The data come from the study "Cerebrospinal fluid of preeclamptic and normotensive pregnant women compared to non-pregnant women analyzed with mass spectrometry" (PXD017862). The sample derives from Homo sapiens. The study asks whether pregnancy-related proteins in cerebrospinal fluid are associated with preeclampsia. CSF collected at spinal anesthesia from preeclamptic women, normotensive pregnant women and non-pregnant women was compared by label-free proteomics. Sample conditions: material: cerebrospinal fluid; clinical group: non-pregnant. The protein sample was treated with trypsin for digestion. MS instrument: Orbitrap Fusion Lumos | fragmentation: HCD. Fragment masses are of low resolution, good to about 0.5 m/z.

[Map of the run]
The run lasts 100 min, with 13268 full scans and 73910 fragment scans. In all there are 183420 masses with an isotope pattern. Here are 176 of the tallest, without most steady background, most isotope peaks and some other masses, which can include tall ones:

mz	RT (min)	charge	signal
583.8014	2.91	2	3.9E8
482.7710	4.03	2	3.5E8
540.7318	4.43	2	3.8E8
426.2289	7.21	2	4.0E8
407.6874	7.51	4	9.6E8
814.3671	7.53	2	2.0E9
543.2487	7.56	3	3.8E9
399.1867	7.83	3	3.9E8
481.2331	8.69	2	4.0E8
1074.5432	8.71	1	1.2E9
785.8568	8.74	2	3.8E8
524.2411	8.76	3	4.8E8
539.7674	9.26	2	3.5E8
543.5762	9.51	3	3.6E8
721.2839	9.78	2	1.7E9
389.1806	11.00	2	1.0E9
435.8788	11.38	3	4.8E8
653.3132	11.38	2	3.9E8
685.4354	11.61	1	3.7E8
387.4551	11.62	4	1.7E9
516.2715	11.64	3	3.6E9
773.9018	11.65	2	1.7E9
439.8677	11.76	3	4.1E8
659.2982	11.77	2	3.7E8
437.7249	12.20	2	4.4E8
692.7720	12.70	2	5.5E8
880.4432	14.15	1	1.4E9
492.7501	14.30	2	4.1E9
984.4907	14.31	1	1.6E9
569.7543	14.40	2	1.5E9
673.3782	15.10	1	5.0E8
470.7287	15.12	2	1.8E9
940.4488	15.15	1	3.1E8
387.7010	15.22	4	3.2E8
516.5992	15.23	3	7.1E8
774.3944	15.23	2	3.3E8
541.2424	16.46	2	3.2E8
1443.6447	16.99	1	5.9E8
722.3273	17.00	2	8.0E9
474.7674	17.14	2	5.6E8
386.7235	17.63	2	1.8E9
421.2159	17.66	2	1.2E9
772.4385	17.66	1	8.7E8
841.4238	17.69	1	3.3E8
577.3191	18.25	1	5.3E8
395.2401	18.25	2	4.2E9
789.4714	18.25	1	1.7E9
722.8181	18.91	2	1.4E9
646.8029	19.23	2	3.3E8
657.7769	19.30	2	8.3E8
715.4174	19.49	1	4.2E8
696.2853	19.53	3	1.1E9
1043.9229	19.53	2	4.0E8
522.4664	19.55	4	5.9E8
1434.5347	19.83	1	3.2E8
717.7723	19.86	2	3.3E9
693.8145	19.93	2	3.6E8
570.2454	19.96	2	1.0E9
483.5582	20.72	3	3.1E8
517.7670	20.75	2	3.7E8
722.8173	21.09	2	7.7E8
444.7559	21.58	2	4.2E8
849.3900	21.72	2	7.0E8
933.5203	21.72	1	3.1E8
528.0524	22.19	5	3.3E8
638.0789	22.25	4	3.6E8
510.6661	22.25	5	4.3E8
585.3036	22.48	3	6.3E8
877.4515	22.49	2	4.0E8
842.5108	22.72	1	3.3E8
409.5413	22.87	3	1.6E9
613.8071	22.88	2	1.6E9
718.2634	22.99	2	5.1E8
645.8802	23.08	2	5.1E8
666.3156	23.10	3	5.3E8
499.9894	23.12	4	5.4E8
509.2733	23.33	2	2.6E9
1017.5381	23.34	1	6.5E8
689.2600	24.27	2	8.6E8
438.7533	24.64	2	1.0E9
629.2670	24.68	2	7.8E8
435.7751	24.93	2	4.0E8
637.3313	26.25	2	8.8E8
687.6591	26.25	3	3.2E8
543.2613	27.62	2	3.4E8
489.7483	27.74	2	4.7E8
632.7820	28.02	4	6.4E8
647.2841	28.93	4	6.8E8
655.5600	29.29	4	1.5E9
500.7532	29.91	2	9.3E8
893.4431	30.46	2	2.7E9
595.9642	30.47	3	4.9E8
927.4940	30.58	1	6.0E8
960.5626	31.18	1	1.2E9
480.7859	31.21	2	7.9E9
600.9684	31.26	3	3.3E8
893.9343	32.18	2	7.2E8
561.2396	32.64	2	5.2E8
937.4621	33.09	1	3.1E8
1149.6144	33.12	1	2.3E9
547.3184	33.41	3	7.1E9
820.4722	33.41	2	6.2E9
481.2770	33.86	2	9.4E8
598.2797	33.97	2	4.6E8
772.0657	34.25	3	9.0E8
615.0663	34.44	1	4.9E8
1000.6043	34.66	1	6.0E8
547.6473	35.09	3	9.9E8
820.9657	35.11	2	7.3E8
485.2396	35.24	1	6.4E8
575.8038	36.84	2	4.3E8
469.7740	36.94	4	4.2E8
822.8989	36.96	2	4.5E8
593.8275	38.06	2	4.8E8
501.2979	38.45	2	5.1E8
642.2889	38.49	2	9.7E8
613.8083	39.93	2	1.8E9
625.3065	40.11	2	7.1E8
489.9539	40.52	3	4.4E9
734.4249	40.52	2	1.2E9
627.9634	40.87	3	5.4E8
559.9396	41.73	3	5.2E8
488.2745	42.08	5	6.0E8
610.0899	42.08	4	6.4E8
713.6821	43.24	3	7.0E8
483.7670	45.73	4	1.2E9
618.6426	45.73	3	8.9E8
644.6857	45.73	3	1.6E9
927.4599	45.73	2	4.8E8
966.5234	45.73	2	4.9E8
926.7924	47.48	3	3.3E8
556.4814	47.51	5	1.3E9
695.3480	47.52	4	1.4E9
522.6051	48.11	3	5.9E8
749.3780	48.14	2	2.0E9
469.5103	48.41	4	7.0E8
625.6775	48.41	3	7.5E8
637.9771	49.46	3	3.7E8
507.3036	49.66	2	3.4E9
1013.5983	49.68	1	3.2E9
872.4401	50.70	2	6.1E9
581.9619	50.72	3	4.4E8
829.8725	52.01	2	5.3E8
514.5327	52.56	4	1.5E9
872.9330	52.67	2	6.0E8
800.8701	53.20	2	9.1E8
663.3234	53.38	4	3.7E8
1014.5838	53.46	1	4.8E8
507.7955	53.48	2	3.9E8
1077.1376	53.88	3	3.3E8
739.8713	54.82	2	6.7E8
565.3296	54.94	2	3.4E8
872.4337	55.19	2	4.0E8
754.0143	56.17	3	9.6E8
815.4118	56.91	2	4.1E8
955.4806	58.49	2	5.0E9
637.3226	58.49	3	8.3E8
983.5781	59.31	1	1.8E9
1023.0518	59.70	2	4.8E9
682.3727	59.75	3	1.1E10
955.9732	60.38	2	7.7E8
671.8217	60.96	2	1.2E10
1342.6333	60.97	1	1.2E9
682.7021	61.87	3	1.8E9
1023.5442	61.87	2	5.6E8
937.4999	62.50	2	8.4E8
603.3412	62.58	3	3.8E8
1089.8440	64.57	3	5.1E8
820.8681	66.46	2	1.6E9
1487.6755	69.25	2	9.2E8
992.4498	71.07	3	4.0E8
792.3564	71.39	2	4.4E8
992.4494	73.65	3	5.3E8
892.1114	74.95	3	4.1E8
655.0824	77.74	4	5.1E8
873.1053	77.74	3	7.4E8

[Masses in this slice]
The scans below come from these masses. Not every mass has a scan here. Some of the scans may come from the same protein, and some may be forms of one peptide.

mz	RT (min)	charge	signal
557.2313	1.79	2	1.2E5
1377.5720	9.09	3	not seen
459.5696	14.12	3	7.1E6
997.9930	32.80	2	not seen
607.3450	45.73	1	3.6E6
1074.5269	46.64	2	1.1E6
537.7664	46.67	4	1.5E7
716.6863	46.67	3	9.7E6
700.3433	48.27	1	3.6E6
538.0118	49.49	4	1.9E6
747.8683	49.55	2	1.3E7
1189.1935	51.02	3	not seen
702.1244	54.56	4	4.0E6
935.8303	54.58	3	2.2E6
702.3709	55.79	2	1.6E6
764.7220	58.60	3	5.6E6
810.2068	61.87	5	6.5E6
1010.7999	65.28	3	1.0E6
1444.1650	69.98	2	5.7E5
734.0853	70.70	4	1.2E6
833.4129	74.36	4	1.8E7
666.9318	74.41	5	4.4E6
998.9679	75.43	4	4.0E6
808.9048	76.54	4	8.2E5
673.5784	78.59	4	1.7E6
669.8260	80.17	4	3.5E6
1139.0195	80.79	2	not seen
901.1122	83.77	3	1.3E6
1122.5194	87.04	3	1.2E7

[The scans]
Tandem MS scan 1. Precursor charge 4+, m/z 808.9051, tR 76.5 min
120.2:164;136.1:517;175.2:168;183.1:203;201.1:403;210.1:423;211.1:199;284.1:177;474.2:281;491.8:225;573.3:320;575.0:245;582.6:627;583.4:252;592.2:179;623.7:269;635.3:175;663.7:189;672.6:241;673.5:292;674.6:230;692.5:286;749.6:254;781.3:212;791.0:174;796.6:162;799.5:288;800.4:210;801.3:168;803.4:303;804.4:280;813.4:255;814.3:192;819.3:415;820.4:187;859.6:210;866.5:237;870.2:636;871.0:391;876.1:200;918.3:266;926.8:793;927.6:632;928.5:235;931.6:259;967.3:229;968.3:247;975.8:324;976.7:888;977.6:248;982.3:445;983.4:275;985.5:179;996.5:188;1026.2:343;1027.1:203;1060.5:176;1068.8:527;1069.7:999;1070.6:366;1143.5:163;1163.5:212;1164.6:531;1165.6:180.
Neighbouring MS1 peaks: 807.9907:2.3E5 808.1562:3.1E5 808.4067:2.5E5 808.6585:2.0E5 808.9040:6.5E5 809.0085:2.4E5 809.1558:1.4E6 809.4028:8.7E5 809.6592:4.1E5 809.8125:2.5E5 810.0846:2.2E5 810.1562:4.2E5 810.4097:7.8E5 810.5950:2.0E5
Proposed peptide: not identified

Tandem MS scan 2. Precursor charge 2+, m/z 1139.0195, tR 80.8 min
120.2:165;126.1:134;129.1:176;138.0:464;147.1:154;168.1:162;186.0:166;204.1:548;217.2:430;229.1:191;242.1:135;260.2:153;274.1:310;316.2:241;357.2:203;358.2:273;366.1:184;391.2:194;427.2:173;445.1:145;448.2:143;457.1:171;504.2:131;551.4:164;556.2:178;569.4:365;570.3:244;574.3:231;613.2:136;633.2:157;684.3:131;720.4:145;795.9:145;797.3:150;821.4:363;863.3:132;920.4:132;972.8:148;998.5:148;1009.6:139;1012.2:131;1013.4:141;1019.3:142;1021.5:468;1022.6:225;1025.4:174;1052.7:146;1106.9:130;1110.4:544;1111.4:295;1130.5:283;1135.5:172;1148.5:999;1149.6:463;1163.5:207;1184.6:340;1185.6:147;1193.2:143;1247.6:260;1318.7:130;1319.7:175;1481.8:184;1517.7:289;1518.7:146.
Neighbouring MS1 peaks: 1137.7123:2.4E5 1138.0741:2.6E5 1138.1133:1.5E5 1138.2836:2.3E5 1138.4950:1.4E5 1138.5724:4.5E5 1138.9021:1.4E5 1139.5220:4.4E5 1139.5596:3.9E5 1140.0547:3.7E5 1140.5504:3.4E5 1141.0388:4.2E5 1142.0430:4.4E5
Proposed peptide: SEVEEWSDMYTVTSQ[Deamidated]LMLK
P(correct): 0.99
Protein: Cell adhesion molecule 1 (CADM1, Q9BY67)
Peaks accounted for:
129.1: y_1-H2O
147.1: y_1
217.2: b_2
260.2: y_2
316.2: b_3
391.2: y_3
427.2: b_4-H2O
445.1: b_4
504.2: y_4
556.2: b_5-H2O
574.3: b_5
633.2: y_5
720.4: y_6
821.4: y_7
920.4: y_8
1021.5: y_9
1022.6: y_9 isotope
1184.6: y_10
1185.6: y_10 isotope
1517.7: y_13
1518.7: y_13 isotope

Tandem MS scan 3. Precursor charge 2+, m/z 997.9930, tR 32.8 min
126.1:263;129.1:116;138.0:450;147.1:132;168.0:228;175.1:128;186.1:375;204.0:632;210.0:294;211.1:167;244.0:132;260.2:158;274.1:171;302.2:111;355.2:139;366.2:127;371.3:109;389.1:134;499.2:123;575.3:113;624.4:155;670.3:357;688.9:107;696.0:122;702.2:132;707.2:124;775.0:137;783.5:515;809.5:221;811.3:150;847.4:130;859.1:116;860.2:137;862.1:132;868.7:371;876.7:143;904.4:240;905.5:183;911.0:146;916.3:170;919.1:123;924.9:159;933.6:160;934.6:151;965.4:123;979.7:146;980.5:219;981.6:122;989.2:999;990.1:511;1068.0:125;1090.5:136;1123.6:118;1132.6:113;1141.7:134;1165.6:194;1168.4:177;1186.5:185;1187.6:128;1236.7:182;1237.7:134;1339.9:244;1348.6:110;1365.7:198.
Proposed peptide: ENADSLQ[Deamidated]ASLRPHADELK
P(correct): 0.95
Protein: Apolipoprotein A-IV (APOA4, P06727)
Peaks accounted for:
129.1: y_1-H2O
147.1: y_1
244.0: b_2
260.2: y_2
389.1: y_3
499.2: b_5-H2O
575.3: y_5
783.5: y_14 2+
809.5: y_7
868.7: b_16 2+
876.7: y_16 2+
933.6: y_17 2+
965.4: y_8
989.2: precursor-H2O 2+
1165.6: y_10
1186.5: b_11
1187.6: b_11 isotope
1236.7: y_11
1237.7: y_11 isotope
1348.6: y_12-NH3
1365.7: y_12

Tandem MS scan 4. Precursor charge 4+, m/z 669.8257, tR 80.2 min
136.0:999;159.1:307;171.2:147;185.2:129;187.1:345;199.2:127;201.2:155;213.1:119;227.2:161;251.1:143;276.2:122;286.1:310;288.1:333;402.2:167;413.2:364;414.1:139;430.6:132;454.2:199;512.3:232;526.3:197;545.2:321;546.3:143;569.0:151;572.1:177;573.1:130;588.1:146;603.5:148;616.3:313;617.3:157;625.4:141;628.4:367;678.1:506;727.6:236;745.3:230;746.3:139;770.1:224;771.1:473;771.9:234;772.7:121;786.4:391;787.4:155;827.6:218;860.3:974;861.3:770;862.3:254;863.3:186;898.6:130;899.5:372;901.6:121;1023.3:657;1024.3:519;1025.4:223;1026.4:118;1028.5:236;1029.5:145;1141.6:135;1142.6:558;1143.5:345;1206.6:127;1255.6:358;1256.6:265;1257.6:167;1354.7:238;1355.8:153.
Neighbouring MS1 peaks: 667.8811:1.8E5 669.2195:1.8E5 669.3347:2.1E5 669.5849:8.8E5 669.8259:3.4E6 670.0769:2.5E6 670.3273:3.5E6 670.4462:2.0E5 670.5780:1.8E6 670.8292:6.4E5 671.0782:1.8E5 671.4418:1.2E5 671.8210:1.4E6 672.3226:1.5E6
Proposed peptide: RMPC[Carbamidomethyl]AEDYLSVVLN[Deamidated]Q[Deamidated]LC[Carbamidomethyl]VLHEK
P(correct): 0.50
Protein: Albumin (ALB, P02768), if the peptide is right
Peaks accounted for:
136.0: Imm-Y
276.2: y_2
288.1: b_2
413.2: y_3
414.1: y_3 isotope
430.6: b_7 2+
512.3: b_8 2+
526.3: y_4
545.2: b_4
546.3: b_4 isotope
569.0: b_9 2+
616.3: b_5
617.3: b_5 isotope
625.4: y_5
628.4: y_10 2+
678.1: y_11 2+
727.6: y_12 2+
745.3: b_6
746.3: b_6 isotope
771.1: y_13 2+
827.6: y_14 2+
860.3: b_7
898.6: y_7
1023.3: b_8
1024.3: b_8 isotope
1142.6: y_9
1143.5: y_9 isotope
1206.6: b_10-NH3
1255.6: y_10
1256.6: y_10 isotope
1354.7: y_11
1355.8: y_11 isotope

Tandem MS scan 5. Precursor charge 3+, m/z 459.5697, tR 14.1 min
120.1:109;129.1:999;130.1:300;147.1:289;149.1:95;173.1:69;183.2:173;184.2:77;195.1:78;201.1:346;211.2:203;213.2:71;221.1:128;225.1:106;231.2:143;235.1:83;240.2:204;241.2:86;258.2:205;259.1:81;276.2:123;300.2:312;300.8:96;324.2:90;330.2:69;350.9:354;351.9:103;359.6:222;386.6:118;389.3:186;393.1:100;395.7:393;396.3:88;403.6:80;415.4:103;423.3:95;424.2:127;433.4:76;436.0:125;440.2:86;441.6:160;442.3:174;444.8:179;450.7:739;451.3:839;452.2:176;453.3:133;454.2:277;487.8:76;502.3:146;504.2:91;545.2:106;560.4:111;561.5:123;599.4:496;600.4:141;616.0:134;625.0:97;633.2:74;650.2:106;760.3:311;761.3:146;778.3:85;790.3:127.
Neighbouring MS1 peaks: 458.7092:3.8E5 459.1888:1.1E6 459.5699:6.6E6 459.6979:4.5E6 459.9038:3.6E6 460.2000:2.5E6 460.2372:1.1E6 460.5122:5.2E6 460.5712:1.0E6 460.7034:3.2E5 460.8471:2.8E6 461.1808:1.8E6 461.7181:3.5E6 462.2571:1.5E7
Proposed peptide: AGTSYLGKEHWK
P(correct): 0.80
Protein: Pleckstrin homology domain-containing family M member 2 (PLEKHM2, Q8IWE5), if the peptide is right
Peaks accounted for:
129.1: b_2
147.1: y_1
213.2: b_3-NH3
300.2: y_7 3+ or y_4 2+
393.1: y_6 2+
599.4: y_4
600.4: y_4 isotope
616.0: b_11 2+ or y_10-H2O 2+
625.0: y_10 2+
778.3: b_8

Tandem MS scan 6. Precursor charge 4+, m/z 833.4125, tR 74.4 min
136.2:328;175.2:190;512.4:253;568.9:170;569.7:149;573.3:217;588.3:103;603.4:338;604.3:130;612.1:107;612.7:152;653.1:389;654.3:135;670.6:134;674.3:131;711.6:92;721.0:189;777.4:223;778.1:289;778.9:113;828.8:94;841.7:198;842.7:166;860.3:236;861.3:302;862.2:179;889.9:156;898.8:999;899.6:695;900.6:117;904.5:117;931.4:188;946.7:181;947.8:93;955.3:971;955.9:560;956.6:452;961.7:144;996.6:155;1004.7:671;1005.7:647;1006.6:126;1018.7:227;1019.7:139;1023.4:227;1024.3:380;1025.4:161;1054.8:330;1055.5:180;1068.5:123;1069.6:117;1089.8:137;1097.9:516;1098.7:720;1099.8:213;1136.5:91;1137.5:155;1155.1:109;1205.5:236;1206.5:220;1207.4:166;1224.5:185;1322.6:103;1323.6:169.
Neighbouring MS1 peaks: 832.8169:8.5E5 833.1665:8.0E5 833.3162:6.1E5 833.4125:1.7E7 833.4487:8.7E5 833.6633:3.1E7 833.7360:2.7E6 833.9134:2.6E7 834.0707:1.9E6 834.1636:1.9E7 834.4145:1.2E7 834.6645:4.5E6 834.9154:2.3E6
Proposed peptide: RMPC[Carbamidomethyl]AEDYLSVVLNQ[Deamidated]LC[Carbamidomethyl]VLHEKTPVSDR
P(correct): 0.50
Also possible: RMPC[Carbamidomethyl]AEDYLSVVLN[Deamidated]QLC[Carbamidomethyl]VLHEKTPVSDR (prob. 0.25)
The fragments leave the site open.
Protein: Albumin (ALB, P02768), if the peptide is right
Peaks accounted for (best match):
136.2: Imm-Y
175.2: y_1
512.4: b_8 2+
568.9: b_9 2+
573.3: y_5
588.3: a_5
670.6: y_17 3+
674.3: y_6
711.6: b_12 2+
721.0: y_12 2+
777.4: y_13 2+
860.3: b_7
898.8: y_15 2+
931.4: y_8
955.3: y_16 2+
1004.7: y_17 2+
1023.4: b_8
1054.8: y_18 2+
1068.5: y_9
1097.9: y_19 2+
1136.5: b_9
1205.5: b_10-H2O
1322.6: b_11

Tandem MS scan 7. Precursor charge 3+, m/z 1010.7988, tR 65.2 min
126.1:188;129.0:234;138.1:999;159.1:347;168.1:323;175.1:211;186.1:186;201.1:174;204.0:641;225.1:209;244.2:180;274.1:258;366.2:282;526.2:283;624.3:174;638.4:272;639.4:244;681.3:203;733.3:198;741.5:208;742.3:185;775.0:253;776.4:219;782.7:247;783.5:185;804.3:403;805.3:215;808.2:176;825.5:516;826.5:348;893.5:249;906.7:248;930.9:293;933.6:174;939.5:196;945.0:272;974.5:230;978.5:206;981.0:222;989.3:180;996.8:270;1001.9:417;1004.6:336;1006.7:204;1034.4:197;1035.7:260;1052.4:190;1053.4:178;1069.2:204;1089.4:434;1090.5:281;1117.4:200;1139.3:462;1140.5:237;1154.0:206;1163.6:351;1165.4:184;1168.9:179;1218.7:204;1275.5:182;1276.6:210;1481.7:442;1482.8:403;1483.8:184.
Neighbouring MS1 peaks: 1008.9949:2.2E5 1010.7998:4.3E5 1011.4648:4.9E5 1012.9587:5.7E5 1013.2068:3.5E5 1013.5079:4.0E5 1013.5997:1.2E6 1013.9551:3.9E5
Proposed peptide: GRGSSGAC[Carbamidomethyl]APMGWLC[Carbamidomethyl]PSSASNLWLYTSR isolated at M+1
P(correct): 0.90
Protein: Cadherin EGF LAG seven-pass G-type receptor 2 (CELSR2, Q9HCU4)
Peaks accounted for:
159.1: Imm-W
175.1: y_1
186.1: a_2
244.2: y_2-H2O
526.2: y_4
638.4: b_13 2+
733.3: b_8
741.5: y_13 2+
775.0: b_15 2+
804.3: b_9
805.3: b_9 isotope
825.5: y_6
826.5: y_6 isotope
989.3: b_20 2+
1004.6: precursor-H2O 3+
1034.4: y_8-H2O
1052.4: y_8
1089.4: b_12
1090.5: b_12 isotope
1275.5: b_13
1481.7: y_13
1482.8: y_13 isotope

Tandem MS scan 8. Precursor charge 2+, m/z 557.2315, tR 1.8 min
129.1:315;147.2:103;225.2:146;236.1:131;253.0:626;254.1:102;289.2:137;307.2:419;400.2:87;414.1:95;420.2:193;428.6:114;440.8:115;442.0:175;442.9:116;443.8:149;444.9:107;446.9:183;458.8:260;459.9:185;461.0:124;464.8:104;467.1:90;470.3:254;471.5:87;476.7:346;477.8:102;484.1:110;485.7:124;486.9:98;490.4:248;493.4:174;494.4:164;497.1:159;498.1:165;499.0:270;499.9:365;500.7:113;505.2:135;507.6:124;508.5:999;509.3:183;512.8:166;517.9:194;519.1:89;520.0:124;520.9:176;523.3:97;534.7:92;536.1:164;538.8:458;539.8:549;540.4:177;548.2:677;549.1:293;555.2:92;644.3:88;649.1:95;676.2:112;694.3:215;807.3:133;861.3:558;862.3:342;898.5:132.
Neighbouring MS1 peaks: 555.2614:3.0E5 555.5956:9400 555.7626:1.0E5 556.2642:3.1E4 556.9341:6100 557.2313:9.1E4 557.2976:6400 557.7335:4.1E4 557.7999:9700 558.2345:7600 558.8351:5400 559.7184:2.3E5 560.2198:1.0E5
Proposed peptide: DHGC[Carbamidomethyl]SHIC[Carbamidomethyl]K
P(correct): 0.99
Protein: Signal peptide, CUB and EGF-like domain-containing protein 2 (SCUBE2, Q9NQ36)
Peaks accounted for:
129.1: y_1-H2O
147.2: y_1
225.2: a_2
253.0: b_2
307.2: y_2
420.2: y_3
499.9: y_8 2+
548.2: precursor-H2O 2+
644.3: y_5
676.2: b_6-H2O
694.3: b_6
807.3: b_7
861.3: y_7
862.3: y_7 isotope

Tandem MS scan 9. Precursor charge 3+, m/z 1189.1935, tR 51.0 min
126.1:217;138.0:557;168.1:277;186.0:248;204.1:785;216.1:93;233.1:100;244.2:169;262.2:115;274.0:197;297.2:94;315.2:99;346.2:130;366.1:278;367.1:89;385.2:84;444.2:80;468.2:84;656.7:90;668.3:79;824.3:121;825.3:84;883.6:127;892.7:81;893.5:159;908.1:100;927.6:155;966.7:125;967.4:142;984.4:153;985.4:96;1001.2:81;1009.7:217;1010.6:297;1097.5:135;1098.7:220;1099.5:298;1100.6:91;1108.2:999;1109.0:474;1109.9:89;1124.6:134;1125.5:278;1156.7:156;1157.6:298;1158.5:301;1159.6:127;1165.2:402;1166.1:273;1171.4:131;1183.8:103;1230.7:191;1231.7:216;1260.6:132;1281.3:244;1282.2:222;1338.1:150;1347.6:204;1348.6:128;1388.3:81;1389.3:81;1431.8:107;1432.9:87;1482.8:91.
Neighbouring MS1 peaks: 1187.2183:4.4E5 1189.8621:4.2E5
Proposed peptide: VTNEGTTSTLTMNPVSFGNEHSYLC[Carbamidomethyl]TATC[Carbamidomethyl]ESR isolated at M+1
P(correct): 0.35
Also possible: VTNEGTTSTLTMNPVSFGN[Deamidated]EHSYLC[Carbamidomethyl]TATC[Carbamidomethyl]ESR (prob. 0.30); VTNEGTTSTLTMN[Deamidated]PVSFGNEHSYLC[Carbamidomethyl]TATC[Carbamidomethyl]ESR (prob. 0.20)
Protein: Vascular cell adhesion protein 1 (VCAM1, P19320)
Peaks accounted for (best match):
244.2: y_2-H2O
262.2: y_2
297.2: b_3-H2O
315.2: b_3
444.2: b_4
824.3: y_7
966.7: y_16 2+
967.4: y_8-NH3 or b_19-H2O 2+
984.4: y_8
985.4: y_8 isotope
1097.5: y_9
1108.2: y_19 2+
1165.2: y_20 2+
1230.7: y_21 2+
1260.6: y_10
1281.3: y_22 2+
1347.6: y_11
1348.6: y_11 isotope
1388.3: y_24 2+
1431.8: y_25 2+

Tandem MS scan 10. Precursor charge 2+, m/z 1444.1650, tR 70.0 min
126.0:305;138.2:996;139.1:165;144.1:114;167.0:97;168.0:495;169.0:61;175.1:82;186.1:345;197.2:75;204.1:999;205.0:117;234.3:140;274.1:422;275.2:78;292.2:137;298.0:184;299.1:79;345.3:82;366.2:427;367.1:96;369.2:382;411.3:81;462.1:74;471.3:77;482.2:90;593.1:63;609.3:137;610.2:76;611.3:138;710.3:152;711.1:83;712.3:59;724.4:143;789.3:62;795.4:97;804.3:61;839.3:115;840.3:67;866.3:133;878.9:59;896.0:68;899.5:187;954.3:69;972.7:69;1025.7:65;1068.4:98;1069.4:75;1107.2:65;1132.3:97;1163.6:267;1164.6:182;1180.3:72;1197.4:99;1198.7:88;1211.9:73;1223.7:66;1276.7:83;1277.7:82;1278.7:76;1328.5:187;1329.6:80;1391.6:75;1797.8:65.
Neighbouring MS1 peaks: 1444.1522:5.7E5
Proposed peptide: HC[Carbamidomethyl]IAEVENDEMPADLPSLAADFVESK
P(correct): 0.99
Protein: Albumin (ALB, P02768)
Peaks accounted for:
298.0: b_2
411.3: b_3
462.1: y_4
482.2: b_4
593.1: b_5-H2O
609.3: y_5
611.3: b_5
710.3: b_6
711.1: b_6 isotope
724.4: y_6
795.4: y_7
839.3: b_7
840.3: b_7 isotope
866.3: y_8
1068.4: b_9
1069.4: b_9 isotope
1163.6: y_11
1164.6: y_11 isotope
1180.3: b_10-NH3
1197.4: b_10
1276.7: y_12
1277.7: y_12 isotope
1328.5: b_11
1329.6: b_11 isotope
1391.6: y_13

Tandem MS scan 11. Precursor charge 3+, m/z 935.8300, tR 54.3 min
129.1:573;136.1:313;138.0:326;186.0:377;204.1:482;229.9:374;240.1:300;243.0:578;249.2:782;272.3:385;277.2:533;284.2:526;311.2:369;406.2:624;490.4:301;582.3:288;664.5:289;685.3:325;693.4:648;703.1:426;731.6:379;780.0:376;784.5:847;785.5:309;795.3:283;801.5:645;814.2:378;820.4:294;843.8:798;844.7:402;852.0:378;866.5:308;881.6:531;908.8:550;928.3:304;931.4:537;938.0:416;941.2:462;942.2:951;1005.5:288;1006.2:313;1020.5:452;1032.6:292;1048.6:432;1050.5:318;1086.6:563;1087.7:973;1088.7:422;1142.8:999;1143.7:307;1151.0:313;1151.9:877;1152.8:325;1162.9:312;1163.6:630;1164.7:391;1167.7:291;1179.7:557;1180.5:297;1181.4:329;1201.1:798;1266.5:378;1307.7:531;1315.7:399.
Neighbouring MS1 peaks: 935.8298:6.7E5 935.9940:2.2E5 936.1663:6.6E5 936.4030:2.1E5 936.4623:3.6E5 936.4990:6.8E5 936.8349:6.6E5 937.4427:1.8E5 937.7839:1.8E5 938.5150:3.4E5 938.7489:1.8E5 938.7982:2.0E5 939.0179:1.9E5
Proposed peptide: YLEVQYKPQVHIQMTYPLQGLTR
P(correct): 0.99
Protein: Cell adhesion molecule 1 (CADM1, Q9BY67)
Peaks accounted for:
136.1: Imm-Y
249.2: a_2
277.2: b_2
406.2: b_3
693.4: b_11 2+
784.5: y_7
785.5: y_7 isotope
814.2: b_13 2+
820.4: y_14-NH3 2+ or y_14-H2O 2+
1005.5: y_17 2+
1048.6: y_9
1151.0: y_19 2+
1179.7: y_10
1180.5: y_10 isotope
1307.7: y_11

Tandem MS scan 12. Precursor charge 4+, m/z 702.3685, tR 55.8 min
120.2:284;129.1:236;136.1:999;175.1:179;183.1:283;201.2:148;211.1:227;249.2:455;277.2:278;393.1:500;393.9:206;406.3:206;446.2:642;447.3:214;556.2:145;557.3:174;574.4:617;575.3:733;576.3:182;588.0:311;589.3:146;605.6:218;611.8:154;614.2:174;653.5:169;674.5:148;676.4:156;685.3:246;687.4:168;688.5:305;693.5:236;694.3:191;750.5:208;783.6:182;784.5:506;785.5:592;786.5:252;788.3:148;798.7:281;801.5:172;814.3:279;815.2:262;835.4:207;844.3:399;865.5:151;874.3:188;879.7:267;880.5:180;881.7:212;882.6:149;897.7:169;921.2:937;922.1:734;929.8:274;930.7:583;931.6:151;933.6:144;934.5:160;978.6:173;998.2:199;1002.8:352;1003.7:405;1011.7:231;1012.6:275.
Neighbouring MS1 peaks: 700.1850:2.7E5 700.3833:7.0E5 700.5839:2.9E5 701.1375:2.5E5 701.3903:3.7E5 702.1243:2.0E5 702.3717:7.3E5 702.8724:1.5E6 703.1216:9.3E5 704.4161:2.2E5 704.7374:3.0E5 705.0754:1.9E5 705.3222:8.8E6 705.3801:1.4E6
Proposed peptide: YLEVQ[Deamidated]YKPQVHIQMTYPLQGLTR
P(correct): 0.30
Also possible: YLEVQYKPQ[Deamidated]VHIQMTYPLQGLTR (prob. 0.25); YLEVQYKPQVHIQ[Deamidated]MTYPLQGLTR (prob. 0.25); YLEVQYKPQVHIQMTYPLQ[Deamidated]GLTR (prob. 0.05)
The fragments leave the site open.
Protein: Cell adhesion molecule 1 (CADM1, Q9BY67)
Peaks accounted for (best match):
136.1: Imm-Y
175.1: y_1
249.2: a_2
277.2: b_2
393.1: y_7 2+
406.3: b_3
446.2: y_4
447.3: y_4 isotope
557.3: y_5-NH3
574.4: y_5
687.4: y_6
750.5: b_12 2+
784.5: y_7
814.3: b_13 2+
844.3: y_21 3+
930.7: b_15 2+

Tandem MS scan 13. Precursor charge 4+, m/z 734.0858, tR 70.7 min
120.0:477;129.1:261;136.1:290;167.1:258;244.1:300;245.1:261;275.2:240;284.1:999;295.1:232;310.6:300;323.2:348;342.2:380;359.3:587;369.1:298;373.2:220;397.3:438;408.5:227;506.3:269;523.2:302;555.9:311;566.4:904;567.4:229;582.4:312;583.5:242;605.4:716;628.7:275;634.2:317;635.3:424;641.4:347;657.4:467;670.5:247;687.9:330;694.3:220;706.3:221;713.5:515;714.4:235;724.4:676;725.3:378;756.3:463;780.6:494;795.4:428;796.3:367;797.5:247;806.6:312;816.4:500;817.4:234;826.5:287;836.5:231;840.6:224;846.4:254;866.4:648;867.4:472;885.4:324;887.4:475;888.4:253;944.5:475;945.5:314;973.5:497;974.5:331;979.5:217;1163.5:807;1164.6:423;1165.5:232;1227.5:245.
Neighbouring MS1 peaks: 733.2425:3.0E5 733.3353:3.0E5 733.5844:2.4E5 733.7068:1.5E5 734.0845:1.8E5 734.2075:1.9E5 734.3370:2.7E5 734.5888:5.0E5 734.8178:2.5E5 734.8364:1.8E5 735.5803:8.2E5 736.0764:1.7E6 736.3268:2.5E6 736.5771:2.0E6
Compared with scan 10, the neutral mass is about 46.00 Da heavier. Recurring here: scan 10's y_6, y_7, y_8 and y_11.
Proposed peptide: SHCIAEVENDEM[Oxidation]PADLPSLAADFVESK
P(correct): 0.70
Also possible: SH[Oxidation]CIAEVENDEMPADLPSLAADFVESK (prob. 0.15)
The fragments leave the site open.
Protein: Albumin (ALB, P02768)
Peaks accounted for (best match):
120.0: Imm-F
129.1: y_1-H2O
582.4: y_11 2+
641.4: b_6
687.9: b_12 2+
706.3: y_6-H2O
724.4: y_6
725.3: y_6 isotope
780.6: y_15 2+
795.4: y_7
866.4: y_8
979.5: y_9
1163.5: y_11
1164.6: y_11 isotope
1227.5: b_11

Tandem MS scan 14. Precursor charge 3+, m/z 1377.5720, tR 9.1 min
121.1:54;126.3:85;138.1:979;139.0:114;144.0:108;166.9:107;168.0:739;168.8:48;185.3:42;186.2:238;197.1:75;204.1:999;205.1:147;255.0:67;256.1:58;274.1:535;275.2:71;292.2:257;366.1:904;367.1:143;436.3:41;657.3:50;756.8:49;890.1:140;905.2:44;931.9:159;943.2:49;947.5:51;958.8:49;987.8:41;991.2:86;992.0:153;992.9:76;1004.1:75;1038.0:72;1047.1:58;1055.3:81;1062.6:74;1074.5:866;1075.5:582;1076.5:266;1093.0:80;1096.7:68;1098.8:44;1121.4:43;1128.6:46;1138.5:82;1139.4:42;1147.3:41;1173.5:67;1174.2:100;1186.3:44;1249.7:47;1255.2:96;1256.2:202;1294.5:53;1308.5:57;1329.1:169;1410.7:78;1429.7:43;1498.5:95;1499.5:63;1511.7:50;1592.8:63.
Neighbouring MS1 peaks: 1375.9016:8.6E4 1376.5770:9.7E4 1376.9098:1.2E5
Proposed peptide: no peptide assigned

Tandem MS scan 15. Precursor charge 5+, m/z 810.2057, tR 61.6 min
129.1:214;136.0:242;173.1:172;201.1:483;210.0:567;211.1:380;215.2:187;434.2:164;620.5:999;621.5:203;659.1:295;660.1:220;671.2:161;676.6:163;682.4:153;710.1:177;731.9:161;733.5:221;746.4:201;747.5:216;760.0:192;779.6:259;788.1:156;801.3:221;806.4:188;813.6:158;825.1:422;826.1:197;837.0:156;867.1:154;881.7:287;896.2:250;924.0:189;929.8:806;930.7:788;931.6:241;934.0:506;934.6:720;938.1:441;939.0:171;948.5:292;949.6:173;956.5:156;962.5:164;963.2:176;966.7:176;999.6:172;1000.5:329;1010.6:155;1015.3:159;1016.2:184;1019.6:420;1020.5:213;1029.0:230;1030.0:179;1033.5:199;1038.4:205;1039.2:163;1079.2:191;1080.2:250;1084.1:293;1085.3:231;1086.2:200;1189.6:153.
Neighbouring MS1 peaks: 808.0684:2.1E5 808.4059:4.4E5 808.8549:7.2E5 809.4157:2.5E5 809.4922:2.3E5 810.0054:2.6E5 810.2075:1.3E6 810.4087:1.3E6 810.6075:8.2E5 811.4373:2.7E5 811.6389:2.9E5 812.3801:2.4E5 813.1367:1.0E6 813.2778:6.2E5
Proposed peptide: EALPSWLHWDSQSHTLEGLPLDTDKGVHYISVSATR isolated at M+1
P(correct): 0.75
Also possible: EALPSWLHWDSQ[Deamidated]SHTLEGLPLDTDKGVHYISVSATR (prob. 0.10)
Deamidation and a 13C precursor both add about 1 Da.
Protein: Dystroglycan 1 (DAG1, Q14118)
Peaks accounted for (best match):
136.0: Imm-Y
173.1: a_2
201.1: b_2
434.2: y_4
620.5: y_6
621.5: y_6 isotope
733.5: y_7
825.1: y_15 2+
881.7: y_16 2+
934.6: b_8
938.1: y_26 3+
1015.3: y_19 2+
1033.5: y_9
1038.4: b_18 2+ or y_28 3+
1084.1: y_29 3+
1189.6: y_11

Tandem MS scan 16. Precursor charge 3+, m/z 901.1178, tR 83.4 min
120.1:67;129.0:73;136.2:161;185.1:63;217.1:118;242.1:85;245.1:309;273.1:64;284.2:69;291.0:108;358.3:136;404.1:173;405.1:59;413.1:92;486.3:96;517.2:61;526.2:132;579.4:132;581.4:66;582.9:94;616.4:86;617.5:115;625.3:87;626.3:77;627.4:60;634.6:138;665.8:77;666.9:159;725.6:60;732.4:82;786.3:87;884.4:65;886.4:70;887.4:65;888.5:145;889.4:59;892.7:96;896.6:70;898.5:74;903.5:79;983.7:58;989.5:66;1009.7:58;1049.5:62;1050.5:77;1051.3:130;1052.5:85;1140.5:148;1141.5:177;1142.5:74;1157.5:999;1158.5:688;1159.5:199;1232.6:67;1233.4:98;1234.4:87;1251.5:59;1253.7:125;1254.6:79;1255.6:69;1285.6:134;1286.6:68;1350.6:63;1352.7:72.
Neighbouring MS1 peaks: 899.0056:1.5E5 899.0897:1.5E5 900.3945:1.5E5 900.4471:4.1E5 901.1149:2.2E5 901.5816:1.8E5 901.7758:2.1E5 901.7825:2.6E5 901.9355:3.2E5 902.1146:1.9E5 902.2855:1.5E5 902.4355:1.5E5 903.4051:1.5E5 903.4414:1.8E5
Proposed peptide: SGYAFVDYPDQNWAIRAIETLSGK
P(correct): 0.50
Peaks accounted for:
120.1: Imm-F
129.0: y_1-H2O
136.2: Imm-Y
273.1: y_3-H2O
291.0: y_3
404.1: y_4
405.1: y_4 isotope
526.2: b_5
625.3: b_6
1140.5: y_11-H2O or b_20-H2O 2+
1141.5: y_11-NH3
1142.5: y_11-NH3 isotope

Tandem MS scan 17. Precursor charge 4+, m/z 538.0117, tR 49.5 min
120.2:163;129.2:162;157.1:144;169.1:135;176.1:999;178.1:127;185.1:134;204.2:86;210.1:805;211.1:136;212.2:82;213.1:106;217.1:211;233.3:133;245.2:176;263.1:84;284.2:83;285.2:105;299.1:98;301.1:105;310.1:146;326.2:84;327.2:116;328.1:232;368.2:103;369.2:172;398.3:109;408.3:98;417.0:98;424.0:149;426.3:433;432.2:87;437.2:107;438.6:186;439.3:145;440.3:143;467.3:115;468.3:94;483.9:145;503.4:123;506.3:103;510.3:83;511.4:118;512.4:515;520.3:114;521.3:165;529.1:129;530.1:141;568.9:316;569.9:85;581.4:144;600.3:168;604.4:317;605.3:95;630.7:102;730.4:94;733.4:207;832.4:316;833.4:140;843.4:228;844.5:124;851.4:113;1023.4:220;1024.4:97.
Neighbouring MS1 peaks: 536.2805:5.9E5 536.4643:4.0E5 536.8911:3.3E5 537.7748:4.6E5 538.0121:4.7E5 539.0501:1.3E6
Proposed peptide: IFFHLNAVALGDGGHYTC[Carbamidomethyl]R[Deamidated]
P(correct): 0.80
Protein: Alpha-1B-glycoprotein (A1BG, P04217), if the peptide is right
Peaks accounted for:
120.2: Imm-F
176.1: y_1
408.3: b_3
426.3: y_7 2+
437.2: y_3
483.9: y_8 2+
512.4: y_9 2+
568.9: y_10 2+
600.3: y_4
604.4: y_11 2+
843.4: b_7
844.5: b_7 isotope
851.4: y_7
1023.4: y_9
1024.4: y_9 isotope

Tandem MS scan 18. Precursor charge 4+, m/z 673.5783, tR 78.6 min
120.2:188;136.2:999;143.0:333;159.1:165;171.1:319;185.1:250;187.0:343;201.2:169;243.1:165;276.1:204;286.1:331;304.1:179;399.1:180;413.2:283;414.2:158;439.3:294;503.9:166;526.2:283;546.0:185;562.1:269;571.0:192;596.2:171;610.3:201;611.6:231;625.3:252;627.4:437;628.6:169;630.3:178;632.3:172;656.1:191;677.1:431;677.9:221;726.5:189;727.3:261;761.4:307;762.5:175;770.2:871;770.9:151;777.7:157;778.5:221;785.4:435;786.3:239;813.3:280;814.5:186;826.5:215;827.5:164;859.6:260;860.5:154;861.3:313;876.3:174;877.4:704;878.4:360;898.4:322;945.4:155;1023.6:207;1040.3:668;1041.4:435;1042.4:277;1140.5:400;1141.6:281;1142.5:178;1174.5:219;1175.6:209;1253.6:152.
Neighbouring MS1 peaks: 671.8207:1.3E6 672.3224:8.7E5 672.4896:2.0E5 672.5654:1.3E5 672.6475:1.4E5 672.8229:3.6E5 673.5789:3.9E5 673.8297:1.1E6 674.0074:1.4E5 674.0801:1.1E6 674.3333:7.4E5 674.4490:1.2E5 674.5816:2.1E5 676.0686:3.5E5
Proposed peptide: unidentified

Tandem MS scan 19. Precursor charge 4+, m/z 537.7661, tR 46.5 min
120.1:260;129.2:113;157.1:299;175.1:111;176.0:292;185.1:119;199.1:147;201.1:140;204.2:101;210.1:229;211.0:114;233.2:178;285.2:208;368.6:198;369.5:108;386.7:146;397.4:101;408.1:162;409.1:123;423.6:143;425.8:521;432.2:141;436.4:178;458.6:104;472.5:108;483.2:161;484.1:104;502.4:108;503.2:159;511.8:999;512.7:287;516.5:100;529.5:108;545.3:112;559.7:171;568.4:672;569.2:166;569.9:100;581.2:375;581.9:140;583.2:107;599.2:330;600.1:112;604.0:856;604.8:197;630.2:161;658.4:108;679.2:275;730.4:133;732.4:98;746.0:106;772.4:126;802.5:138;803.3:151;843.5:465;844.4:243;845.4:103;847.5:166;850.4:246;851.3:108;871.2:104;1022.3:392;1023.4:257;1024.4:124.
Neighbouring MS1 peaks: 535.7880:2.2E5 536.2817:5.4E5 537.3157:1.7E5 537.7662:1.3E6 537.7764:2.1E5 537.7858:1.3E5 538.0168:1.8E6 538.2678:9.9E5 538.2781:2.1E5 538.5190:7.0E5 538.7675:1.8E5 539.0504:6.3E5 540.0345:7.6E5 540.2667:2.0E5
Proposed peptide: IFFHLNAVALGDGGHYTC[Carbamidomethyl]R
P(correct): 0.99
Protein: Alpha-1B-glycoprotein (A1BG, P04217)
Peaks accounted for:
120.1: Imm-F
175.1: y_1
233.2: a_2
425.8: y_7 2+
436.4: y_3
511.8: y_9 2+
545.3: b_4
568.4: y_10 2+
581.2: y_16 3+
599.2: y_4
600.1: y_4 isotope
604.0: y_11 2+
658.4: b_5
746.0: y_14 2+
772.4: b_6
802.5: y_15 2+
843.5: b_7
844.4: b_7 isotope
850.4: y_7
851.3: y_7 isotope
871.2: y_16 2+
1022.3: y_9
1023.4: y_9 isotope

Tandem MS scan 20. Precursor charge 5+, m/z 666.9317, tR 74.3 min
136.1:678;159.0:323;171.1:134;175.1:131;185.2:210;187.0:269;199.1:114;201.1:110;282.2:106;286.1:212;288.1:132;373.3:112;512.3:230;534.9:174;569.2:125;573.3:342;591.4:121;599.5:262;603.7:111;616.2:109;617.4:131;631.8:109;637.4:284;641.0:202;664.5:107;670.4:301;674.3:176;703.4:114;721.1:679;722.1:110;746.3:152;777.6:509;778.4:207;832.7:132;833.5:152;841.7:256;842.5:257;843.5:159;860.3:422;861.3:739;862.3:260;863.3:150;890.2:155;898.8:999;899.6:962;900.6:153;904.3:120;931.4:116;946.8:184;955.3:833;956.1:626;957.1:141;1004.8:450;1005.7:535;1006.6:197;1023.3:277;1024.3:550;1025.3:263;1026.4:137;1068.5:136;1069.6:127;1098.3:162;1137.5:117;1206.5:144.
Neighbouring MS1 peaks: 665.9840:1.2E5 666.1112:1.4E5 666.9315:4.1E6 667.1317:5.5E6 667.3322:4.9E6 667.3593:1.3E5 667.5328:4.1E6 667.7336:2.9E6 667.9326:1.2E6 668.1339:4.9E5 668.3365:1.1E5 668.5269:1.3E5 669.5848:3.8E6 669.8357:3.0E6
Proposed peptide: RMPC[Carbamidomethyl]AEDYLSVVLNQ[Deamidated]LC[Carbamidomethyl]VLHEKTPVSDR
P(correct): 0.35
Also possible: RMPC[Carbamidomethyl]AEDYLSVVLN[Deamidated]QLC[Carbamidomethyl]VLHEKTPVSDR (prob. 0.30)
The fragments leave the site open.
Protein: Albumin (ALB, P02768), if the peptide is right
Peaks accounted for (best match):
136.1: Imm-Y
175.1: y_1
288.1: b_2
373.3: b_6 2+
512.3: b_8 2+
534.9: y_9 2+
573.3: y_5
591.4: y_10 2+
616.2: b_5
637.4: y_16 3+
641.0: y_11 2+
670.4: y_17 3+
674.3: y_6
721.1: y_12 2+
777.6: y_13 2+
860.3: b_7
898.8: y_15 2+
931.4: y_8
955.3: y_16 2+
1004.8: y_17 2+
1023.3: b_8
1068.5: y_9
1098.3: y_19 2+
1206.5: b_10-NH3

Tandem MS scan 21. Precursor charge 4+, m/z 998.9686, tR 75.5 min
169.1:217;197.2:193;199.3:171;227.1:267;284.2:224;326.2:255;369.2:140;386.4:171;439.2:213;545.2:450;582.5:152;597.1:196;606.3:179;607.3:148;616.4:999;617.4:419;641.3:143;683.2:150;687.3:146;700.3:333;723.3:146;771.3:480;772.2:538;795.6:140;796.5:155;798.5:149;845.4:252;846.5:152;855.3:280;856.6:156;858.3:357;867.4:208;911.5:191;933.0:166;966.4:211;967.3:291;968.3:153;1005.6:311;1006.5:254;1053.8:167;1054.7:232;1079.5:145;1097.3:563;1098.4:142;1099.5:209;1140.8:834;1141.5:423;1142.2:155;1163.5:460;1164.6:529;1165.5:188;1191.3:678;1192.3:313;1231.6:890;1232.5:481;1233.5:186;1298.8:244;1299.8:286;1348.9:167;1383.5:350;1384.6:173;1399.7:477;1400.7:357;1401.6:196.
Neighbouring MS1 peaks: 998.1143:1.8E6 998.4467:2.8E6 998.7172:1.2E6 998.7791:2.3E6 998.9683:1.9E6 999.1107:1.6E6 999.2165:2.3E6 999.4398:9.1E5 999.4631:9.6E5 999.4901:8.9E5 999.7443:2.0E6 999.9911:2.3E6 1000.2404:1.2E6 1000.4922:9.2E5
Proposed peptide: LHDN[Deamidated]QNGWSGDSAPVELILSDETLPAPEFSPEPESGR isolated at M+1
P(correct): 0.70
Also possible: LHDNQ[Deamidated]NGWSGDSAPVELILSDETLPAPEFSPEPESGR isolated at M+1 (prob. 0.20)
Protein: Alpha-1B-glycoprotein (A1BG, P04217)
Peaks accounted for (best match):
386.4: y_7 2+
545.2: y_5
616.4: y_11 2+
700.3: y_13 2+
723.3: b_6
771.3: y_7
855.3: b_16 2+
858.3: y_8
911.5: b_17 2+
966.4: b_8
1005.6: y_9
1006.5: y_9 isotope
1231.6: y_11
1232.5: y_11 isotope
1383.5: b_13
1384.6: b_13 isotope
1399.7: y_13
1400.7: y_13 isotope

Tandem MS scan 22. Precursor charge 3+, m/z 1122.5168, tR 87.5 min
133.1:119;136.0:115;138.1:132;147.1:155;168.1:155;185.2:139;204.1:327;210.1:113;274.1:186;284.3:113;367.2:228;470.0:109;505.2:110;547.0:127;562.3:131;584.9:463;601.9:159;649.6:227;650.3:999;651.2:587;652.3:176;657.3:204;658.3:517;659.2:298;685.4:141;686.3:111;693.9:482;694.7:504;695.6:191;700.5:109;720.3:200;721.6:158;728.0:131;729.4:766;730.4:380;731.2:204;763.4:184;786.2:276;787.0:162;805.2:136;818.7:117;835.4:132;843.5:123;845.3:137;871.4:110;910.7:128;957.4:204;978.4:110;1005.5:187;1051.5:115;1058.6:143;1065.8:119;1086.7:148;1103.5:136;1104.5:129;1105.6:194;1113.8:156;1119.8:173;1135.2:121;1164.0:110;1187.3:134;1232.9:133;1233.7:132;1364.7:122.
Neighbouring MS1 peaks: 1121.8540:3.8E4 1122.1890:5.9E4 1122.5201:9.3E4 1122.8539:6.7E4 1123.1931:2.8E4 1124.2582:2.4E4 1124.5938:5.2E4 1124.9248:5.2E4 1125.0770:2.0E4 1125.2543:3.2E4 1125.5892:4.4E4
Proposed peptide: QPN[Deamidated]C[Carbamidomethyl]DDPETEEAALVAIDYINQNLPWGYK isolated at M+1
P(correct): 0.65
Also possible: QPNC[Carbamidomethyl]DDPETEEAALVAIDYIN[Deamidated]QNLPWGYK isolated at M+1 (prob. 0.20)
Protein: Alpha-2-HS-glycoprotein (AHSG, P02765)
Peaks accounted for (best match):
136.0: Imm-Y
147.1: y_1
367.2: y_3
650.3: y_5
763.4: y_6
786.2: b_14 2+
871.4: b_16 2+
957.4: b_8
1005.5: y_8
1187.3: b_10

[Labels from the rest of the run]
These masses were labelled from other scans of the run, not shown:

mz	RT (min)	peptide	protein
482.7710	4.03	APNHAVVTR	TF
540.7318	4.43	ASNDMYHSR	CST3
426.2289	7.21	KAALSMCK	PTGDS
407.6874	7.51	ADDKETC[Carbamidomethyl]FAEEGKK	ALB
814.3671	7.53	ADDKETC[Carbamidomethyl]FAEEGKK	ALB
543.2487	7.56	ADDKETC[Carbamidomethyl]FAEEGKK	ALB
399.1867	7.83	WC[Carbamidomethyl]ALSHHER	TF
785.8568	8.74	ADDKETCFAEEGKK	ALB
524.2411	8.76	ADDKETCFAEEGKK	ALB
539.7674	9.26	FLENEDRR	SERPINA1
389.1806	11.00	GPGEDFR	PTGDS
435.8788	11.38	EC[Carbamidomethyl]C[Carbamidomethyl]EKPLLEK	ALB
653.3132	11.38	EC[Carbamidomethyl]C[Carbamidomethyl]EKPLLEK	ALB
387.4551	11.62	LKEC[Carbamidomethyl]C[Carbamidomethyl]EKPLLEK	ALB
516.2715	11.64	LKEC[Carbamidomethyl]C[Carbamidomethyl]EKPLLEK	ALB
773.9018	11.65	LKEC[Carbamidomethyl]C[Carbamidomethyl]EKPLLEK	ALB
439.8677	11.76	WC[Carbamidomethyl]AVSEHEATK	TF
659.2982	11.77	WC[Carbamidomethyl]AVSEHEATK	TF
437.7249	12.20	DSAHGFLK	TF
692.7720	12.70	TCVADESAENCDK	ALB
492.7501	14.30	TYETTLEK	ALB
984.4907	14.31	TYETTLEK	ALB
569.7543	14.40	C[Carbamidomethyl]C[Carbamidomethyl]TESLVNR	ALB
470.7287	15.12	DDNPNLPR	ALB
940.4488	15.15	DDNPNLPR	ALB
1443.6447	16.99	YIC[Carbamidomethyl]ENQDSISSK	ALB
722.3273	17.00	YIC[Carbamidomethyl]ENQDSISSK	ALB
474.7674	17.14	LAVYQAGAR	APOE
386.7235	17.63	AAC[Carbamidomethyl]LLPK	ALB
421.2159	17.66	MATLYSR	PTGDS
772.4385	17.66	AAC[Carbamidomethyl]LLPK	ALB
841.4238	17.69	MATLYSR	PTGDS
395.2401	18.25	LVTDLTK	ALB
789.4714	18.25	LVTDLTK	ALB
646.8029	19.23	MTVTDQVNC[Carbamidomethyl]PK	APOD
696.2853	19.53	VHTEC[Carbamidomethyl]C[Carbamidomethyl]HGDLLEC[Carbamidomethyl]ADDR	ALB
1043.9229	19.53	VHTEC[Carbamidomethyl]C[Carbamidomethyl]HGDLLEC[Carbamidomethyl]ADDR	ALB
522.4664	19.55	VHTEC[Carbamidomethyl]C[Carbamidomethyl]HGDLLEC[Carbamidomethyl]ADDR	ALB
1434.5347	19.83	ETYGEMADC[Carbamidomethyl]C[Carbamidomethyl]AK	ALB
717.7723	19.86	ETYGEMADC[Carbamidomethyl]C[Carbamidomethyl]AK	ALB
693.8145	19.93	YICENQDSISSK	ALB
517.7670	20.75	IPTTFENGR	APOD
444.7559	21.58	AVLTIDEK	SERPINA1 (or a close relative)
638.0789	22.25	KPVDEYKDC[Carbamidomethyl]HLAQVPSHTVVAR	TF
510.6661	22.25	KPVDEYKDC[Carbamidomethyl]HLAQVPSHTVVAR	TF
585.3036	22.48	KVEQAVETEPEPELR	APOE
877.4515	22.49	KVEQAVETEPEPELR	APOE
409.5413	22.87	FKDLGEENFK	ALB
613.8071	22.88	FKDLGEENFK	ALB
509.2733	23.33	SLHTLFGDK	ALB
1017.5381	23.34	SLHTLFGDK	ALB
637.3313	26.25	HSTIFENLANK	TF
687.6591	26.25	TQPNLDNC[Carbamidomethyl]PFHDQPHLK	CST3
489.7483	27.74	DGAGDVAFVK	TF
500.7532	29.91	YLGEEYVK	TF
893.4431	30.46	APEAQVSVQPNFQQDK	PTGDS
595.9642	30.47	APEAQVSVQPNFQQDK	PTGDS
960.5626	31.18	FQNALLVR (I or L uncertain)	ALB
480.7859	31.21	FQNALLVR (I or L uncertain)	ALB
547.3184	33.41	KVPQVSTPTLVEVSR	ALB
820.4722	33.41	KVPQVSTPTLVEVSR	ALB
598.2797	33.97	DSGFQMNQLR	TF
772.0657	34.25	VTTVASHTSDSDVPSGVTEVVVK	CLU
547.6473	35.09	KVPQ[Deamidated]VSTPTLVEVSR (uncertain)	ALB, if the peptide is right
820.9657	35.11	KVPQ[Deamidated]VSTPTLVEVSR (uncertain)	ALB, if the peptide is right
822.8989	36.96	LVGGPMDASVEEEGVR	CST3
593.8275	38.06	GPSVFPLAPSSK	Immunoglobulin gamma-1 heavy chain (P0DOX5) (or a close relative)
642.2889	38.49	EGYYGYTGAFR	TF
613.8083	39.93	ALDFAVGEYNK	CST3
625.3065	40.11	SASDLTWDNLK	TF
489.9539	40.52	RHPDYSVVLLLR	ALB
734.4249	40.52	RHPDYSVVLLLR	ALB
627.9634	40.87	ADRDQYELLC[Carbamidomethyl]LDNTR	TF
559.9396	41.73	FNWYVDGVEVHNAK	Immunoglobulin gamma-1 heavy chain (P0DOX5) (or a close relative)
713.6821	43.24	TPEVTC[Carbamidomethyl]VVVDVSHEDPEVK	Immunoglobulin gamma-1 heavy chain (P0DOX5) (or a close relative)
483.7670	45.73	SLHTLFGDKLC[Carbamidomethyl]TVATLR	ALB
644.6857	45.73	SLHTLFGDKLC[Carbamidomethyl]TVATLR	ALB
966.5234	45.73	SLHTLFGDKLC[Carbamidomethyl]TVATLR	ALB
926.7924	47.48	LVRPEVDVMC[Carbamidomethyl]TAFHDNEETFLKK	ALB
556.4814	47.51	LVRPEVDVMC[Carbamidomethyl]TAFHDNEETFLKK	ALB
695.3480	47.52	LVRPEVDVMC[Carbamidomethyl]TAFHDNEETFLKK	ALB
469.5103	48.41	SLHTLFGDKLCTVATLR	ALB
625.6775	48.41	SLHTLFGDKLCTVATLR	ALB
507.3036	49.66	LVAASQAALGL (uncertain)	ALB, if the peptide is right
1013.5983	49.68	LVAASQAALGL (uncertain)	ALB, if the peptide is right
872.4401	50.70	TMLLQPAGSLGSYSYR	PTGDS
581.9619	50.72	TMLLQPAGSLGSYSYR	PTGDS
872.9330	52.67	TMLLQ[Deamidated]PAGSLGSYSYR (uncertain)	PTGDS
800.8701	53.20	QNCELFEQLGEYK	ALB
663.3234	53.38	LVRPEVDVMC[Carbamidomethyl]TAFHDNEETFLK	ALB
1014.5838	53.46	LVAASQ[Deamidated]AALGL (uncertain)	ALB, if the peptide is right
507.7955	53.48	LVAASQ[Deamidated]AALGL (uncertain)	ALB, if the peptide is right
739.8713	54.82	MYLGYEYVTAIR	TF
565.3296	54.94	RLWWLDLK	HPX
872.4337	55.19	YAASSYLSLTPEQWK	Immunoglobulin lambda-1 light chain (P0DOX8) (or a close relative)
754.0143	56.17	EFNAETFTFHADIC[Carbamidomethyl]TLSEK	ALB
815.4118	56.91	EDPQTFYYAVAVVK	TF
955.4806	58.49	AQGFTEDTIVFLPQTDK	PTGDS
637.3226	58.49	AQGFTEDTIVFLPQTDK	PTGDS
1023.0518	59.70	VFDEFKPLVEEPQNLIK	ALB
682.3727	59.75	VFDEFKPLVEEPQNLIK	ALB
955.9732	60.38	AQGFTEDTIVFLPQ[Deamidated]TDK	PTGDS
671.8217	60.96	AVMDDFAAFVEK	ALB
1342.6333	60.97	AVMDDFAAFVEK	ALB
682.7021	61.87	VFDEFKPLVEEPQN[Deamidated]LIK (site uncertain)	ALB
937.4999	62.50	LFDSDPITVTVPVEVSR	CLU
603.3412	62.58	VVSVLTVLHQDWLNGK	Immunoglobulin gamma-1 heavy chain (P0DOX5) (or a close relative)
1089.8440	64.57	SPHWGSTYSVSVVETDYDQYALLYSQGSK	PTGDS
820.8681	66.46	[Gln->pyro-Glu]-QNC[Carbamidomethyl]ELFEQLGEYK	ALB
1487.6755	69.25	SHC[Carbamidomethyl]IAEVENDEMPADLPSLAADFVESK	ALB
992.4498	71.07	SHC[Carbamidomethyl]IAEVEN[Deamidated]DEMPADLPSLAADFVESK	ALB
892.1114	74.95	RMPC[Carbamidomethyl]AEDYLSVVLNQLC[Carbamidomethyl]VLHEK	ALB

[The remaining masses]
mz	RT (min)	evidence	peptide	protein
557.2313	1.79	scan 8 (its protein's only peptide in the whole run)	DHGC[Carbamidomethyl]SHIC[Carbamidomethyl]K	SCUBE2 (rests on one peptide)
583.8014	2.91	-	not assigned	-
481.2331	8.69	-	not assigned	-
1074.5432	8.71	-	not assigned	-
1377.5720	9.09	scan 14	not assigned	-
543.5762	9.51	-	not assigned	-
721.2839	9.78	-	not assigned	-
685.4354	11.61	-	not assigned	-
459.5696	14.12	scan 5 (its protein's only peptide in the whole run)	AGTSYLGKEHWK (uncertain)	PLEKHM2, if the peptide is right (rests on one peptide)
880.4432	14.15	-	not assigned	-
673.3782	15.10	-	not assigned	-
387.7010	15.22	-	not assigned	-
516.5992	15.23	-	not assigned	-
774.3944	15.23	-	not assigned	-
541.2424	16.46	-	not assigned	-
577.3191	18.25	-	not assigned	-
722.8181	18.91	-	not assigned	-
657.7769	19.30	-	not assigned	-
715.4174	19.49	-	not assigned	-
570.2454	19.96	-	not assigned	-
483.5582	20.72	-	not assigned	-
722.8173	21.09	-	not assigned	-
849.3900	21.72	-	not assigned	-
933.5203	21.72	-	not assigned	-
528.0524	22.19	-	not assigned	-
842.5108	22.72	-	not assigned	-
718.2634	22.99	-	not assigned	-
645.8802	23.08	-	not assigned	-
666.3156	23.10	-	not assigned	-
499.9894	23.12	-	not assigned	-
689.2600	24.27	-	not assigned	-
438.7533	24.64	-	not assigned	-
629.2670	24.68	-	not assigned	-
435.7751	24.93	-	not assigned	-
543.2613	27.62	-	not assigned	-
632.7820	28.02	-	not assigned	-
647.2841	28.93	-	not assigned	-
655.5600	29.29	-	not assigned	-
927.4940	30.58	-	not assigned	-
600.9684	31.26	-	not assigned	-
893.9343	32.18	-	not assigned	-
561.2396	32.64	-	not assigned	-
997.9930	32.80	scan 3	ENADSLQ[Deamidated]ASLRPHADELK	APOA4
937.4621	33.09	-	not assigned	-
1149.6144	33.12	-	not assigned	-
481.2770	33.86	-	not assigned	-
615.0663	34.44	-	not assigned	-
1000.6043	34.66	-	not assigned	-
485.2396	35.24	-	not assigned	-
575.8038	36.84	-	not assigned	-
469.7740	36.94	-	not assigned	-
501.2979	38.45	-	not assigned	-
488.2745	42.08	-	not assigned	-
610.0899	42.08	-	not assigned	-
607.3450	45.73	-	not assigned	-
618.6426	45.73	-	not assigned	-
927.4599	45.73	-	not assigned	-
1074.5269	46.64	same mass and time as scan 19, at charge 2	IFFHLNAVALGDGGHYTC[Carbamidomethyl]R	A1BG
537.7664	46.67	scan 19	IFFHLNAVALGDGGHYTC[Carbamidomethyl]R	A1BG
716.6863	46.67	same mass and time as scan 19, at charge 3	IFFHLNAVALGDGGHYTC[Carbamidomethyl]R	A1BG
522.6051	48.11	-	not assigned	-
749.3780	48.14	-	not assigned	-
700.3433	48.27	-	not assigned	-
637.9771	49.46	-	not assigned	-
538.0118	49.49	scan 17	IFFHLNAVALGDGGHYTC[Carbamidomethyl]R[Deamidated] (uncertain)	A1BG, if the peptide is right
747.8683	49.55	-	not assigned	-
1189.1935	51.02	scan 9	VTNEGTTSTLTMNPVSFGNEHSYLC[Carbamidomethyl]TATC[Carbamidomethyl]ESR isolated at M+1 (modification uncertain)	VCAM1
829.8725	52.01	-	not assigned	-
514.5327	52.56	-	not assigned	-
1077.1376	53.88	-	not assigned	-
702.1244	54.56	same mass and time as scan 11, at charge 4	YLEVQYKPQVHIQMTYPLQGLTR	CADM1
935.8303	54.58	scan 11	YLEVQYKPQVHIQMTYPLQGLTR	CADM1
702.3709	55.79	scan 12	YLEVQ[Deamidated]YKPQVHIQMTYPLQGLTR (site uncertain)	CADM1
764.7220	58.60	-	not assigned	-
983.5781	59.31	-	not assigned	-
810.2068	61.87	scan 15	EALPSWLHWDSQSHTLEGLPLDTDKGVHYISVSATR isolated at M+1 (uncertain)	DAG1
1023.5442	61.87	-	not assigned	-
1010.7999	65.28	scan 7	GRGSSGAC[Carbamidomethyl]APMGWLC[Carbamidomethyl]PSSASNLWLYTSR isolated at M+1	CELSR2
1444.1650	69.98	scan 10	HC[Carbamidomethyl]IAEVENDEMPADLPSLAADFVESK	ALB
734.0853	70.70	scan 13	SHCIAEVENDEM[Oxidation]PADLPSLAADFVESK (site uncertain)	ALB
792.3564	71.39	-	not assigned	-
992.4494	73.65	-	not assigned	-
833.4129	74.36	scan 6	RMPC[Carbamidomethyl]AEDYLSVVLNQ[Deamidated]LC[Carbamidomethyl]VLHEKTPVSDR (only a guess)	ALB, if the peptide is right
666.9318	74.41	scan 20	RMPC[Carbamidomethyl]AEDYLSVVLNQ[Deamidated]LC[Carbamidomethyl]VLHEKTPVSDR (only a guess)	ALB, if the peptide is right
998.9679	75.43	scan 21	LHDN[Deamidated]QNGWSGDSAPVELILSDETLPAPEFSPEPESGR isolated at M+1 (uncertain)	A1BG
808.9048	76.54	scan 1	not assigned	-
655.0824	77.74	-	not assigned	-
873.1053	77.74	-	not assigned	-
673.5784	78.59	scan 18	not assigned	-
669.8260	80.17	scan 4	RMPC[Carbamidomethyl]AEDYLSVVLN[Deamidated]Q[Deamidated]LC[Carbamidomethyl]VLHEK (uncertain)	ALB, if the peptide is right
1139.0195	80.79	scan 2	SEVEEWSDMYTVTSQ[Deamidated]LMLK	CADM1
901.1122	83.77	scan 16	SGYAFVDYPDQNWAIRAIETLSGK (only a guess)	-
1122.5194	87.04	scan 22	QPN[Deamidated]C[Carbamidomethyl]DDPETEEAALVAIDYINQNLPWGYK isolated at M+1 (uncertain)	AHSG

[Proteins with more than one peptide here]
- Scans 2, 11 and 12: 2 peptides of Cell adhesion molecule 1 (CADM1, Q9BY67). These scans cover residues 190-208 and 236-258 of its 442 residues.
- Scans 10 and 13: 2 peptides of Albumin (ALB, P02768). These scans cover residues 311-337 of its 609 residues. Scans 4, 6 and 20 may belong here too.
- Scans 19 and 21: 2 peptides of Alpha-1B-glycoprotein (A1BG, P04217). These scans cover residues 262-280 and 283-319 of its 495 residues. Scan 17 may belong here too.